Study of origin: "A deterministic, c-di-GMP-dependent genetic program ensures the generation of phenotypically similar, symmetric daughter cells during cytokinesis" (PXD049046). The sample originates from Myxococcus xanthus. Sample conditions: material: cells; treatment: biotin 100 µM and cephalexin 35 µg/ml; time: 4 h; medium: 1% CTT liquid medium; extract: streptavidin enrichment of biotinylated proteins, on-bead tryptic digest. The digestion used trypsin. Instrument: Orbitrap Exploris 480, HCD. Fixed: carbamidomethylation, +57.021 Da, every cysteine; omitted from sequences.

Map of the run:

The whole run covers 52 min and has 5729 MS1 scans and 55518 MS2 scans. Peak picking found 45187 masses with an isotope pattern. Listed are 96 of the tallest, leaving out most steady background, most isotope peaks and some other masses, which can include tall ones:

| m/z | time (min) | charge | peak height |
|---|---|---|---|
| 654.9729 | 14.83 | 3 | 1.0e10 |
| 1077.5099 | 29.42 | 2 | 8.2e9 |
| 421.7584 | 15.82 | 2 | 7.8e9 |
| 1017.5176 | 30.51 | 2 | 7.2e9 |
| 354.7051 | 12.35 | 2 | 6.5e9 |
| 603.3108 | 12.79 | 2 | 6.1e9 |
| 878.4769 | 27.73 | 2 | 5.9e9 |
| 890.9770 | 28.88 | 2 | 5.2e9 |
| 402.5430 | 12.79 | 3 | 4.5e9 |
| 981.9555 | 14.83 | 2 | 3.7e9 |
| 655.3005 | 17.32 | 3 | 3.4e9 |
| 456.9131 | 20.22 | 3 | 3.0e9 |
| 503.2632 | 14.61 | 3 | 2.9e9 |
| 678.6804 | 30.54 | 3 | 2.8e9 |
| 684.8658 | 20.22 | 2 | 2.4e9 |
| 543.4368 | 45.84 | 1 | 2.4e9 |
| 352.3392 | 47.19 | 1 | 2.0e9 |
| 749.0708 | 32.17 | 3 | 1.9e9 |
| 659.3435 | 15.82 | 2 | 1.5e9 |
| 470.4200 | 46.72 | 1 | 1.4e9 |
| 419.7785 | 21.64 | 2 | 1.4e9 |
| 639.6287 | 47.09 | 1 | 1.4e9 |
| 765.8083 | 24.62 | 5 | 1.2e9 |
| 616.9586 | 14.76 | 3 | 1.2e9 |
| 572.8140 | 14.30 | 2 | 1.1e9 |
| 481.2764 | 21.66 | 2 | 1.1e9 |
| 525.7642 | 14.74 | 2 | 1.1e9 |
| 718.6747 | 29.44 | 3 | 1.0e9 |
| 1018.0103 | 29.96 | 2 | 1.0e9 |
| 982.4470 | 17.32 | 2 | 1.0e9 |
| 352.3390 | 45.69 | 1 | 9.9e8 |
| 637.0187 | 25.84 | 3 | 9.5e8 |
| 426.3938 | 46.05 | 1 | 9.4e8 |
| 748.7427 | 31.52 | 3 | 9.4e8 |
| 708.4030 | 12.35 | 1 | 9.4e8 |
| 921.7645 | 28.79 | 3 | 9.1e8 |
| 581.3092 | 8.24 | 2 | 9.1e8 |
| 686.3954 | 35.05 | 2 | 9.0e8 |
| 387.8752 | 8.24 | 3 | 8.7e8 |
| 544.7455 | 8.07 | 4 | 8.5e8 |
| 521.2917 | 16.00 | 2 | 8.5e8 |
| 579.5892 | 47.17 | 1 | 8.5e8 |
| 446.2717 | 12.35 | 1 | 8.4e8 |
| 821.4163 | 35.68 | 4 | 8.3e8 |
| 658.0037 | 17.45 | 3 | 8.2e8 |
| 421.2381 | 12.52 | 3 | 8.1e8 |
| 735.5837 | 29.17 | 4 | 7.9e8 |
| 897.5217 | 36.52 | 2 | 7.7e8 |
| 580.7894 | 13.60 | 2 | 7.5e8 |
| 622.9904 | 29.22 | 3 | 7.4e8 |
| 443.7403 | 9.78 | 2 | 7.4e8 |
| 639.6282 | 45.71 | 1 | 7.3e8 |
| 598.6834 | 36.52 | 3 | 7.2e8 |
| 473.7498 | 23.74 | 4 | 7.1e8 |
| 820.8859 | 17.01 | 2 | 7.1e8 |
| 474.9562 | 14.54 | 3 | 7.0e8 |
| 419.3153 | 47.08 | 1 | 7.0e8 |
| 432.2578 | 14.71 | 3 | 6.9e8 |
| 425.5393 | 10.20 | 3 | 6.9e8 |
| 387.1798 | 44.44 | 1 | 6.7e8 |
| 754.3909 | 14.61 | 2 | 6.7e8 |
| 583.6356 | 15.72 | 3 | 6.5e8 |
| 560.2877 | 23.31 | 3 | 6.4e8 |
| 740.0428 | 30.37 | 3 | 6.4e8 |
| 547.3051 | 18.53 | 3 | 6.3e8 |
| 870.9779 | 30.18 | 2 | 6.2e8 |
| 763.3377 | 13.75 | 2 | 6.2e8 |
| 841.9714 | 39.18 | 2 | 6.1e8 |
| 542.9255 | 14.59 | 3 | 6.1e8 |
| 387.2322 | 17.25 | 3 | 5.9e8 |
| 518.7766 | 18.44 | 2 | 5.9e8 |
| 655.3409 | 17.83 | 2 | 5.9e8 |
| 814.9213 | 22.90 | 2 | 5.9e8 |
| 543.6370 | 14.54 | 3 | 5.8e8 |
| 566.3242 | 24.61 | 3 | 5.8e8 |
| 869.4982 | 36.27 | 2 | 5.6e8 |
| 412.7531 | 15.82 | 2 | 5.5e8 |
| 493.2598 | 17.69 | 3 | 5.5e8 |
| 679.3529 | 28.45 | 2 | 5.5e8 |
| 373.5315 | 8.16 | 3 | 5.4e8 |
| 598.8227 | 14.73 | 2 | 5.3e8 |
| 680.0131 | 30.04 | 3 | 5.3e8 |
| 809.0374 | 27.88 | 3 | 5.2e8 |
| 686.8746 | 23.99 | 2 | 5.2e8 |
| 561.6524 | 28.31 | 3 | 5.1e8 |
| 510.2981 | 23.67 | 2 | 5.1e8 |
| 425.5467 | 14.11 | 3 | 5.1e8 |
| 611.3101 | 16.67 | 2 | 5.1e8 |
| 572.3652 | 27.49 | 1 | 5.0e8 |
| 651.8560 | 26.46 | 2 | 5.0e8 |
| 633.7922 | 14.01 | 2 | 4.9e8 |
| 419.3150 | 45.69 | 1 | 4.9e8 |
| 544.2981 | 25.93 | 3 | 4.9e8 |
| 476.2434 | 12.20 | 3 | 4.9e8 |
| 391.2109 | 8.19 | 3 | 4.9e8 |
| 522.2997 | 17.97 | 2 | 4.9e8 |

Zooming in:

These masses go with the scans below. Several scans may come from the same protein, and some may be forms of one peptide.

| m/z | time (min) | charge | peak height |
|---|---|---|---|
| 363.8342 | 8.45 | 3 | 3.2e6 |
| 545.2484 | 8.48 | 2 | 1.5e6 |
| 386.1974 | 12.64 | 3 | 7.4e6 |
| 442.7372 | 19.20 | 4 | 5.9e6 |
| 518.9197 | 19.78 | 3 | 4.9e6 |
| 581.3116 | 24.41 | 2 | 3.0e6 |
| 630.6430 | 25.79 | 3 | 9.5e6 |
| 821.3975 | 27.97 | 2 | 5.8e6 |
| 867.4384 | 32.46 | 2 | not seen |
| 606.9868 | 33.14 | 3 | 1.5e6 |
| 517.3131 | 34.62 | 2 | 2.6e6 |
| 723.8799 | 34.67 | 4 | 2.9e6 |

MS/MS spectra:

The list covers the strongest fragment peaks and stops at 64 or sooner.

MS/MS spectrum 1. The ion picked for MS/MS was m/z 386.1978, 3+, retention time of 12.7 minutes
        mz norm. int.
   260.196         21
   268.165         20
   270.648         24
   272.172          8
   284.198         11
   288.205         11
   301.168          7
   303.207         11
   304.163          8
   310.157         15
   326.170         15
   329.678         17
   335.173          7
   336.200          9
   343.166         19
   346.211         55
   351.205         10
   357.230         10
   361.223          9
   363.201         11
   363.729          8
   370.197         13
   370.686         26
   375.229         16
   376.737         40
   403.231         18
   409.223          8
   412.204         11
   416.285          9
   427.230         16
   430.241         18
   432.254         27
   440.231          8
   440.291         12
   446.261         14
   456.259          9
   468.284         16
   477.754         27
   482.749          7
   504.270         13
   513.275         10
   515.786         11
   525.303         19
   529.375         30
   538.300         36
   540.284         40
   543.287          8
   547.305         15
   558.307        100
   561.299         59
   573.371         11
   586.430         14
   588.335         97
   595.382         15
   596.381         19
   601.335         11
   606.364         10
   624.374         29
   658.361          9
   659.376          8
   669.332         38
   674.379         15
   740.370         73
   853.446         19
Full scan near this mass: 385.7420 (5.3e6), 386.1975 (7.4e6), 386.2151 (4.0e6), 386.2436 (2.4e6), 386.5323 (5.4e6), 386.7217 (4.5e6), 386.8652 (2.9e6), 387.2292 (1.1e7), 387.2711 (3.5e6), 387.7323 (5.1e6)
Fragment ions: 304.163 y2 +ER | 403.231 y3 +V | 540.284 y4 +H | 270.648 y4++ | 669.332 y5 +E | 335.173 y5++ | 740.370 y6 +A | 370.686 y6++ | 853.446 y7 +L | 427.230 y7++ | 477.754 y8++ +T | 513.275 y9++ +A | 326.170 y5-H2O++ | 504.270 y9-H2O++
Call: MATLAEHVER
Posterior probability: 99%
From: HTH-type transcriptional regulator (BHS09_18135, A0AAE6G116)

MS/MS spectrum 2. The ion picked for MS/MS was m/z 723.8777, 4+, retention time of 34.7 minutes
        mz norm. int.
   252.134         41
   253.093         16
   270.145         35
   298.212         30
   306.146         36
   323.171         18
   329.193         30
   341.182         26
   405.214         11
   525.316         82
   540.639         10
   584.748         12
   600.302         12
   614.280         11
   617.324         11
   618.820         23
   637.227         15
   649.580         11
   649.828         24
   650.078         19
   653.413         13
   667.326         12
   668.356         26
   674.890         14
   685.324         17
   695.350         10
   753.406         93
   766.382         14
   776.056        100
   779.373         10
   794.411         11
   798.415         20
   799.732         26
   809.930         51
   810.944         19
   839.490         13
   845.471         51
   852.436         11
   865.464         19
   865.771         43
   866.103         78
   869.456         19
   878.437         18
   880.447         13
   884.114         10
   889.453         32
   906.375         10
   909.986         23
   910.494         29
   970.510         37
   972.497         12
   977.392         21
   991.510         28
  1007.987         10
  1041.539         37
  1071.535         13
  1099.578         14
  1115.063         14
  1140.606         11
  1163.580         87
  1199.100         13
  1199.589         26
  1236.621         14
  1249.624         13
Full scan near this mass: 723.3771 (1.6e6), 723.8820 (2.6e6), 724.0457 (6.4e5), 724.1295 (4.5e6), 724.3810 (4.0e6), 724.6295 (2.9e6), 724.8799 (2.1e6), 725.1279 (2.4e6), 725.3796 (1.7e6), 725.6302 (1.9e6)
Fragment ions: 329.193 y3 +PGR | 525.316 y5 +PV | 653.413 y6 +K | 839.490 y7 +W | 1099.578 y9 +EM | 1236.621 y10 +H | 618.820 y10++ | 668.356 y11++ +V | 753.406 y13++ +GL | 845.471 y15++ +AL | 909.986 y16++ +E | 991.510 y17++ +Y | 1071.535 y18++ +C | 1115.063 y19++ +S | 1163.580 y20++ +P | 776.056 y20+++ | 1199.100 y21++ +A | 799.732 y21+++ | 1249.624 y22++ +T | 865.771 y23+++ +P | 649.580 y23++++ | 889.453 y24+++ +A | 298.212 b3 +IIA | 252.134 int(APT-H2O) | 270.145 int(APT) | 341.182 int(APTA) | 637.227 int(PSCYE) | 649.828 y23++++ iso1 | 650.078 y23++++ iso2 | 866.103 y23+++ iso1 | 910.494 y16++ iso1
Call: IIAPTAPSCYEALGLVHEMWKPVPGR
Posterior probability: 99%
From: GTP pyrophosphokinase (relA, O52177)

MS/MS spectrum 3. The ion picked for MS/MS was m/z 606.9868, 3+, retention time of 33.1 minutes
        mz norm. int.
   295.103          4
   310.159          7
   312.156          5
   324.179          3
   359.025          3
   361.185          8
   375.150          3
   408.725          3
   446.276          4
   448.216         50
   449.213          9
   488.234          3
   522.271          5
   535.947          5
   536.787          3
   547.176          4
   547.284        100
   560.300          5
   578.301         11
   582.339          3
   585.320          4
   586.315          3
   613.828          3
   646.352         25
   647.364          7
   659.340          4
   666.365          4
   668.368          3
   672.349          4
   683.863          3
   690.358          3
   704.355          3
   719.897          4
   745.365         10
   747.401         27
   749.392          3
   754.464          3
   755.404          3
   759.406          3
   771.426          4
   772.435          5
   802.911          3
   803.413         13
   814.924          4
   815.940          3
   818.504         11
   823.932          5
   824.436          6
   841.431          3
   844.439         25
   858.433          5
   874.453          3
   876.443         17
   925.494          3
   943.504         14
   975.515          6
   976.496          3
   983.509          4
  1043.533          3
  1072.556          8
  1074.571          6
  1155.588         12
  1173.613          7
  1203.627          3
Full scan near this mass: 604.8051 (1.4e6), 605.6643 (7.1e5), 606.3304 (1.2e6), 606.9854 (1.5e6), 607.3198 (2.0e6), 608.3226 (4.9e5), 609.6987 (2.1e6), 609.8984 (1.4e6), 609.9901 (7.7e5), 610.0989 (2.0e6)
Fragment ions: 361.185 y3 +EGR | 448.216 y4 +S | 547.284 y5 +V | 646.352 y6 +V | 747.401 y7 +T | 876.443 y8 +E | 975.515 y9 +V | 1074.571 y10 +V | 1203.627 y11 +E | 666.365 y12++ +K | 823.932 y15++ +SDL | 874.453 y16++ +T | 375.150 b4 | 488.234 b5 +L | 745.365 b7 +KE | 844.439 b8 +V | 943.504 b9 +V | 1072.556 b10 +E | 536.787 b10++ | 1173.613 b11 +T | 858.433 y8-H2O | 771.426 y14-H2O++ | 814.924 y15-H2O++ | 925.494 b9-H2O | 1155.588 b11-H2O | 578.301 b11-H2O++ | 824.436 y15++ iso1
Call: ATSDLKEVVETVVSEGR
Posterior probability: 99%
From: Uncharacterized protein (BHS09_02210, A0AAE6FVE1)

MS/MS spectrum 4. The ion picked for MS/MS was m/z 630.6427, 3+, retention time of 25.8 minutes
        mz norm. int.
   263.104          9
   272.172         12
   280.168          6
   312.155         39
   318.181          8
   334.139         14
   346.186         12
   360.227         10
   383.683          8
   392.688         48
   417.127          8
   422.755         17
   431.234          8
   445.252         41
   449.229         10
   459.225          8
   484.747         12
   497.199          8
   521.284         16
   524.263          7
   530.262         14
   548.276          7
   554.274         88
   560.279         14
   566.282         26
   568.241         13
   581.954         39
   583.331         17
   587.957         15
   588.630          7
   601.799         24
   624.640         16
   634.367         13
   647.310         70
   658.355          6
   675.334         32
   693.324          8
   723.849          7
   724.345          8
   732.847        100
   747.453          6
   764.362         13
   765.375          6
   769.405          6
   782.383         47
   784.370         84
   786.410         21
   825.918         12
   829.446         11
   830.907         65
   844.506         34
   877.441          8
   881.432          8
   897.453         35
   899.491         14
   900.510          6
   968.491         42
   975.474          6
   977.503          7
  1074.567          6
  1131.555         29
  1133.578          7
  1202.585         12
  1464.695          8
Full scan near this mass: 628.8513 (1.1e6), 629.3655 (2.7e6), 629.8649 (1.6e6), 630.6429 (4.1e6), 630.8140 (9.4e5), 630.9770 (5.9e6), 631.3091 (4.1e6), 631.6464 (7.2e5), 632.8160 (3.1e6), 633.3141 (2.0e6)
Fragment ions: 346.186 y3 +GNR | 445.252 y4 +V | 560.279 y5 +D | 647.310 y6 +S | 784.370 y7 +H | 392.688 y7++ | 897.453 y8 +I | 449.229 y8++ | 968.491 y9 +A | 484.747 y9++ | 1131.555 y10 +Y | 566.282 y10++ | 1202.585 y11 +A | 601.799 y11++ | 675.334 y12++ +F | 1464.695 y13 +D | 732.847 y13++ | 782.383 y14++ +V | 830.907 y15++ +P | 554.274 y15+++ | 881.432 y16++ +T | 587.957 y16+++ | 383.683 y7-H2O++ | 723.849 y13-H2O++ | 624.640 precursor-H2O+++ | 263.104 int(DF) | 312.155 int(PVD) | 334.139 int(DFA) | 459.225 int(PVDF) | 530.262 int(PVDFA) | 693.324 int(PVDFAY) | 724.345 y13-H2O++ iso1
Call: GATPVDFAYAIHSDVGNR
Posterior probability: 99%
From: GTP pyrophosphokinase (relA, O52177)

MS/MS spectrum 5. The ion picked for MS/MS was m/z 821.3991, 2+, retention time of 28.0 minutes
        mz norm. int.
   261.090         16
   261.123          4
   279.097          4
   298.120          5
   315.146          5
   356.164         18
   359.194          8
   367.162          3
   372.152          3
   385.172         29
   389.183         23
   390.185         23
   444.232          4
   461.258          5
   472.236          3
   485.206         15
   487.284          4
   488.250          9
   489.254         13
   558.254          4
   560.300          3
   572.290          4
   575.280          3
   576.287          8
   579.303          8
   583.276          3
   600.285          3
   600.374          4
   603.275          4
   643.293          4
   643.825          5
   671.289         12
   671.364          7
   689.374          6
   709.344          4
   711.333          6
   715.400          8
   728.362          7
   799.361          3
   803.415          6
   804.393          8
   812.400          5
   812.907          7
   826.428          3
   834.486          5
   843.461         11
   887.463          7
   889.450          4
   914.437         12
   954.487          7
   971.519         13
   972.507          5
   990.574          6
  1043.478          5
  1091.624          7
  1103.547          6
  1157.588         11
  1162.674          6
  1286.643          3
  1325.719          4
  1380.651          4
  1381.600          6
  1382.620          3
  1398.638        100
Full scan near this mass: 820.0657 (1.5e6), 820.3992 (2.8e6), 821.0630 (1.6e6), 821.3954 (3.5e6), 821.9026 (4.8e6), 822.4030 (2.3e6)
Fragment ions: 359.194 y3 +DPK | 487.284 y4 +K | 600.374 y5 +L | 715.400 y6 +D | 843.461 y7 +Q | 971.519 y8 +Q | 1157.588 y9 +W | 579.303 y9++ | 1286.643 y10 +E | 643.825 y10++ | 709.344 y11++ +M | 356.164 b3 +[-17.0265]-QLM | 485.206 b4 +E | 671.289 b5 +W | 1398.638 b11 | 826.428 y7-NH3 | 954.487 y8-NH3 | 643.293 a5 | 812.400 precursor-H2O++ | 261.090 int(ME) | 315.146 int(WQ) | 372.152 int(QQD) | 812.907 precursor-H2O++ iso1
Call: [-17.0265]-QLMEWQQDLKDPK
Posterior probability: 99%
From: GTP pyrophosphokinase (relA, O52177)

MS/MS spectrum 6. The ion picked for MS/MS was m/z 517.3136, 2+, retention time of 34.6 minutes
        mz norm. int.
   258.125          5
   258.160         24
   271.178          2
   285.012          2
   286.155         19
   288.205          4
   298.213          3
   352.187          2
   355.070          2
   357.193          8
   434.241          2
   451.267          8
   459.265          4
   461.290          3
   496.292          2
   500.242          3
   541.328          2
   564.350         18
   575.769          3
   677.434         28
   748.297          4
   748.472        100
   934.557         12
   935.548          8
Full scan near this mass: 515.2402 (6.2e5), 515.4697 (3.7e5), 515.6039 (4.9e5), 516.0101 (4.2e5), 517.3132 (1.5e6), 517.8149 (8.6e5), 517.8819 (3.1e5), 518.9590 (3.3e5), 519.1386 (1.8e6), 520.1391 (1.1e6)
Fragment ions: 288.205 y2 +LR | 451.267 y3 +Y | 564.350 y4 +L | 677.434 y5 +L | 748.472 y6 +A | 934.557 y7 +W | 286.155 b2 +VW | 357.193 b3 +A | 271.178 y2-NH3 | 434.241 y3-NH3 | 459.265 y7-NH3++ | 258.160 a2 | 258.125 int(WA) | 298.213 int(ALL)
Call: VWALLYLR
Posterior probability: 99%
From: HTH-type transcriptional regulator (BHS09_18135, A0AAE6G116)

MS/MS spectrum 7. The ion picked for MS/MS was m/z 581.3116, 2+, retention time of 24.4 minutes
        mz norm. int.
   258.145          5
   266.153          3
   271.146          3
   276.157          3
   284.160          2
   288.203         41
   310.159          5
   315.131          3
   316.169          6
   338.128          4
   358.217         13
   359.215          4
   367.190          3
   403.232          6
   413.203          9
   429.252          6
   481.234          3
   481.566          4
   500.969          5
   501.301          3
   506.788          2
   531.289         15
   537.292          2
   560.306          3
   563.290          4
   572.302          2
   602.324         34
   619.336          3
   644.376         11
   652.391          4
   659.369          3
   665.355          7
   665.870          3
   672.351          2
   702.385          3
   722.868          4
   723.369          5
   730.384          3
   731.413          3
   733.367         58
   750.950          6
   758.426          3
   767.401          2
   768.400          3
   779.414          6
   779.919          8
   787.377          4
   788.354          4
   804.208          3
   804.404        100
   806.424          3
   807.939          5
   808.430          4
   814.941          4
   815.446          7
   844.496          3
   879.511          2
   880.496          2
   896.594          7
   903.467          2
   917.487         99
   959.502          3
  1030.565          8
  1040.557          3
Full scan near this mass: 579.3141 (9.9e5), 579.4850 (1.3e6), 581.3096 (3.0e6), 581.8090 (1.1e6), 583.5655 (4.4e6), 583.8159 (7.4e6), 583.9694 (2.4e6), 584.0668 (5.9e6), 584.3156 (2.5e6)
Fragment ions: 288.203 y2 +IR | 403.232 y3 +D | 531.289 y4 +Q | 602.324 y5 +A | 733.367 y6 +M | 367.190 y6++ | 804.404 y7 +A | 917.487 y8 +I | 1030.565 y9 +I | 358.217 b3 +MII | 429.252 b4 +A | 787.377 y7-NH3 | 506.788 y9-H2O++ | 572.302 precursor-H2O++ | 315.131 int(AQD) | 316.169 int(IAM)
Call: MIIAMAQDIR
Posterior probability: 99%
From: GTP pyrophosphokinase (relA, O52177)

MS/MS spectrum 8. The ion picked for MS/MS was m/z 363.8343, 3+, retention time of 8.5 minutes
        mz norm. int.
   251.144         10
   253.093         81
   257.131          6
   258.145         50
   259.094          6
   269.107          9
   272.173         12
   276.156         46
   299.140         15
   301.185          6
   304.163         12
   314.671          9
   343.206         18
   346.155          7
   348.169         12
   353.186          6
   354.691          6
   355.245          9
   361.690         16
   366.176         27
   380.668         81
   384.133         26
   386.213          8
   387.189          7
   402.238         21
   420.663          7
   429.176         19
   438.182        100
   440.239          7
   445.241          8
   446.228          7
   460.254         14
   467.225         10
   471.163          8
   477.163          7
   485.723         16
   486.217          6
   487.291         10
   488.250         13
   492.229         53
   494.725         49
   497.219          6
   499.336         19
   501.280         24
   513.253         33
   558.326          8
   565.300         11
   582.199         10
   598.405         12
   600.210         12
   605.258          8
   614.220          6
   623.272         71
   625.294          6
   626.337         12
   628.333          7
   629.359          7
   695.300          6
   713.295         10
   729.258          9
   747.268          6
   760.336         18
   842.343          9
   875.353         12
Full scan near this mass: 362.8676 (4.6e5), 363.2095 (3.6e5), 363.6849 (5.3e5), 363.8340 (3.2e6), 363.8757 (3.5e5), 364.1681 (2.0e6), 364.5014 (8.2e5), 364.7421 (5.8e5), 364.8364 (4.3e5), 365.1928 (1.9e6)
Fragment ions: 276.156 y2 +EK | 492.229 y4 +SE | 623.272 y5 +M | 760.336 y6 +H | 380.668 y6++ | 875.353 y7 +D | 438.182 y7++ | 494.725 y8++ +L | 467.225 b4 | 258.145 y2-H2O | 387.189 y3-H2O | 605.258 y5-H2O | 429.176 y7-H2O++ | 485.723 y8-H2O++ | 486.217 y8-NH3++ | 253.093 int(DH) | 259.094 int(EE) | 269.107 int(HM) | 366.176 int(LDH) | 384.133 int(DHM) | 471.163 int(DHMS) | 477.163 int(MSEE) | 497.219 int(LDHM)
Call: TLDHMSEEK
Posterior probability: 99%
From: GTP pyrophosphokinase (relA, O52177)

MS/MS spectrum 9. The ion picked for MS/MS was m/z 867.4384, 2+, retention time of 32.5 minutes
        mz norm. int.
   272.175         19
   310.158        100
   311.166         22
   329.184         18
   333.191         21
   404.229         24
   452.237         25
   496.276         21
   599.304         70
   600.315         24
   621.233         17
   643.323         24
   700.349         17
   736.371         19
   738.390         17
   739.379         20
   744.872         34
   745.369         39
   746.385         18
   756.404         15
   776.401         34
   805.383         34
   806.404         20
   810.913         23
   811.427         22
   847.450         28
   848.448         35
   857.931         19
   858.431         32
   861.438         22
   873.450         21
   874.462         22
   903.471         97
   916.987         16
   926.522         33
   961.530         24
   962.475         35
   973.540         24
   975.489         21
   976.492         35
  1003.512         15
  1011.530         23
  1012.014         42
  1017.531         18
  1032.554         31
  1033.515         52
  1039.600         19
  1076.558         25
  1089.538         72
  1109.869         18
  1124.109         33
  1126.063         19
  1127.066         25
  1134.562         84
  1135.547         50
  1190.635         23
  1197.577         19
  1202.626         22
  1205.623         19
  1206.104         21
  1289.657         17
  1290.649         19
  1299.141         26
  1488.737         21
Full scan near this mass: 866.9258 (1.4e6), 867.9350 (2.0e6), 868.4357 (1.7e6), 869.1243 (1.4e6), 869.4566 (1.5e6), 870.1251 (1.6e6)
Fragment ions: 776.401 y6 | 962.475 y7 +W | 1033.515 y8 +A | 1134.562 y9 +T | 1488.737 y10 +K[+226.0776] | 744.872 y10++ | 599.304 b3 +MLK[+226.0776] | 700.349 b4 +T | 857.931 precursor-H2O++ | 745.369 y10++ iso1 | 858.431 precursor-H2O++ iso1
Call: MLK[+226.0776]TAWNEWSLK picked at isotope +1
Posterior probability: 40%
From: Uncharacterized protein (BHS09_02210, A0AAE6FVE1), if the peptide is right

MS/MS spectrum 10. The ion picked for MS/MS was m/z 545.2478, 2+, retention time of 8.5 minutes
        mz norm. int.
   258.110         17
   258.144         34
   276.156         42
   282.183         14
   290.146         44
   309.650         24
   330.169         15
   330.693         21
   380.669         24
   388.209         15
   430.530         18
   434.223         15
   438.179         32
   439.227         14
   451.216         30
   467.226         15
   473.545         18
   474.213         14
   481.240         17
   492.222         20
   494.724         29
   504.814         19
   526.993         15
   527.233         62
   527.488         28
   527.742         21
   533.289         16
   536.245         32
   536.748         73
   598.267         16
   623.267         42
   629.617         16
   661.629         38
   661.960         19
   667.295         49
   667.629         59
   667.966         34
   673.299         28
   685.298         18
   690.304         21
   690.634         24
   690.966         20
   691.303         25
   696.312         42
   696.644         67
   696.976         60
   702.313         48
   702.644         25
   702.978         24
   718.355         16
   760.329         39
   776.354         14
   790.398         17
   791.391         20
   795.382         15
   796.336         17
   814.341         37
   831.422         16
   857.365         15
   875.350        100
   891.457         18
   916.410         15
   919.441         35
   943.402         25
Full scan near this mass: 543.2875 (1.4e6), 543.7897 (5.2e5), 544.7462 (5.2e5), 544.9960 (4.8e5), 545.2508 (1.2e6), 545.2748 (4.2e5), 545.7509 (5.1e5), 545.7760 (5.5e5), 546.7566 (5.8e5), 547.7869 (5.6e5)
The same neutral mass as scan 8, at another charge and at about the same time. Recurring here: scan 8's b4, y2, y5, y6, y6++, y7, y7++ and y8++.
Fragment ions: 276.156 y2 +EK | 623.267 y5 +MSE | 760.329 y6 +H | 380.669 y6++ | 875.350 y7 +D | 438.179 y7++ | 494.724 y8++ +L | 330.169 b3 +TLD | 467.226 b4 +H | 598.267 b5 +M | 685.298 b6 +S | 814.341 b7 +E | 258.144 y2-H2O | 474.213 y4-H2O | 667.295 b6-H2O | 796.336 b7-H2O | 439.227 a4 | 536.245 precursor-H2O++
Call: TLDHMSEEK
Posterior probability: 99%
From: GTP pyrophosphokinase (relA, O52177)

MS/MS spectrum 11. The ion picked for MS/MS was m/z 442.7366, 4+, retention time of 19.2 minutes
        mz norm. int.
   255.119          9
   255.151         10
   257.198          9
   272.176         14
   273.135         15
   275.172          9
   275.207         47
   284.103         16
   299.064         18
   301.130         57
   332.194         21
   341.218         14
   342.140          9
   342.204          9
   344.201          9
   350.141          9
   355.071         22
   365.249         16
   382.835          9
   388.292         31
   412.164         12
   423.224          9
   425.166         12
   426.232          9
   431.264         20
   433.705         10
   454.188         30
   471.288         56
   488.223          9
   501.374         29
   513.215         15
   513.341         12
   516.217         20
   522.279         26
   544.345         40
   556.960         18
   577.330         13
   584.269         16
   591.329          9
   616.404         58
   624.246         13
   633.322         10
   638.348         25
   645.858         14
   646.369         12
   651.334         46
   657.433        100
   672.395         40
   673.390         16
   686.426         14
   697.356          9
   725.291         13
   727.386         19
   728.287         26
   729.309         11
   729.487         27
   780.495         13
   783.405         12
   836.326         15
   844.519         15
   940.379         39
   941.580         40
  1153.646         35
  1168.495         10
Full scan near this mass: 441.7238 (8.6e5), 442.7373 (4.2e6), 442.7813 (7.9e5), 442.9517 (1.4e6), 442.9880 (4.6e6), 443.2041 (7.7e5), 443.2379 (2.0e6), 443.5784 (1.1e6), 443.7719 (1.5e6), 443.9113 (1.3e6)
Fragment ions: 275.207 y2 +KK | 388.292 y3 +I | 501.374 y4 +I | 616.404 y5 +D | 729.487 y6 +L | 365.249 y6++ | 844.519 y7 +D | 941.580 y8 +P | 471.288 y8++ | 1153.646 y10 +PD | 577.330 y10++ | 645.858 y11++ +H | 727.386 y12++ +Y | 556.960 y14+++ +SQ | 257.198 y2-H2O | 342.204 int(LDI) | 425.166 int(PDPD) | 516.217 int(SQYH)
Call: VSQYHPDPDLDIIKK
Posterior probability: 99%
From: GTP pyrophosphokinase (relA, O52177)
Likely co-fragmented peptide: NIILVGAGK/2 at m/z 442.78, with 275.172 y3 | 332.194 y4 | 341.218 b3 | 431.264 y5 | 544.345 y6 | 657.433 y7

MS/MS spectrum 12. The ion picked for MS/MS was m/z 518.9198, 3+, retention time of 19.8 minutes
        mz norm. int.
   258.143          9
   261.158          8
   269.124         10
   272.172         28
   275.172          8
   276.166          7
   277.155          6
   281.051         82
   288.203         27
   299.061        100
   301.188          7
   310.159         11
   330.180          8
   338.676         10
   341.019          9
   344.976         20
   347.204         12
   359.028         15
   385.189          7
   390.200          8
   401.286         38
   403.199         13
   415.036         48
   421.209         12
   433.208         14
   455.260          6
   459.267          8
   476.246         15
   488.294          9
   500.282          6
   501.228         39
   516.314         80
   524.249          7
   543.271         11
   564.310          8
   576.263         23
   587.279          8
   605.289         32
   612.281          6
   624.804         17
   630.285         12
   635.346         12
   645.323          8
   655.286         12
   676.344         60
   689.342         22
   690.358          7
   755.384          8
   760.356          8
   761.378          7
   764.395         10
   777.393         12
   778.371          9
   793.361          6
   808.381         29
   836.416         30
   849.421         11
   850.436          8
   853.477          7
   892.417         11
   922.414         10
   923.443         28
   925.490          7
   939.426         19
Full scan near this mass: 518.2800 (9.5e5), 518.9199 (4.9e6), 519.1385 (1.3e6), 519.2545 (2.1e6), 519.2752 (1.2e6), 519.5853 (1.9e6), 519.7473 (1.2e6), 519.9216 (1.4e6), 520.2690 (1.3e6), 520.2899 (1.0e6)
Fragment ions: 288.203 y2 +IR | 401.286 y3 +L | 516.314 y4 +D | 676.344 y5 +C | 338.676 y5++ | 777.393 y6 +T | 892.417 y7 +D | 433.208 y10+++ +YIE | 258.143 b2 +EK | 421.209 b3 +Y | 403.199 b3-H2O | 645.323 b5-H2O | 760.356 b6-H2O
Call: EKYIEDTCDLIR
Posterior probability: 99%
From: GTP pyrophosphokinase (relA, O52177)

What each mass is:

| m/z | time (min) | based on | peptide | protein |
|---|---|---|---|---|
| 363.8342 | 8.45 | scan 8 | TLDHMSEEK | relA |
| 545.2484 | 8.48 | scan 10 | TLDHMSEEK | relA |
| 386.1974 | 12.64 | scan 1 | MATLAEHVER | HTH-type transcriptional regulator (A0AAE6G116) |
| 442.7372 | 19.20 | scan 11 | VSQYHPDPDLDIIKK | relA |
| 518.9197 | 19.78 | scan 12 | EKYIEDTCDLIR | relA |
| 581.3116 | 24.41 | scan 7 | MIIAMAQDIR | relA |
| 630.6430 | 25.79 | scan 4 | GATPVDFAYAIHSDVGNR | relA |
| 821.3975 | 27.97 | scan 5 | [-17.0265]-QLMEWQQDLKDPK | relA |
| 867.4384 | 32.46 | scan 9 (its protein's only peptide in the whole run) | MLK[+226.0776]TAWNEWSLK picked at isotope +1 (only a guess) | Uncharacterized protein (A0AAE6FVE1), if the peptide is right (rests on one peptide) |
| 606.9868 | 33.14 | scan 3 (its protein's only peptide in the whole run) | ATSDLKEVVETVVSEGR | Uncharacterized protein (A0AAE6FVE1) (rests on one peptide) |
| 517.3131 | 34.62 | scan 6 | VWALLYLR | HTH-type transcriptional regulator (A0AAE6G116) |
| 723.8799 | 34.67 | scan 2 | IIAPTAPSCYEALGLVHEMWKPVPGR | relA |

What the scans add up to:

- Scans 1 and 6: 2 peptides of HTH-type transcriptional regulator (BHS09_18135, A0AAE6G116). These scans cover residues 51-58 and 157-166 of its 198 residues.
- Scans 2, 4, 5, 7, 8, 10, 11 and 12: 7 peptides of GTP pyrophosphokinase (relA, O52177). These scans cover residues 29-43, 143-152, 167-175, 231-242, 286-311, 381-393 and 423-440 of its 757 residues.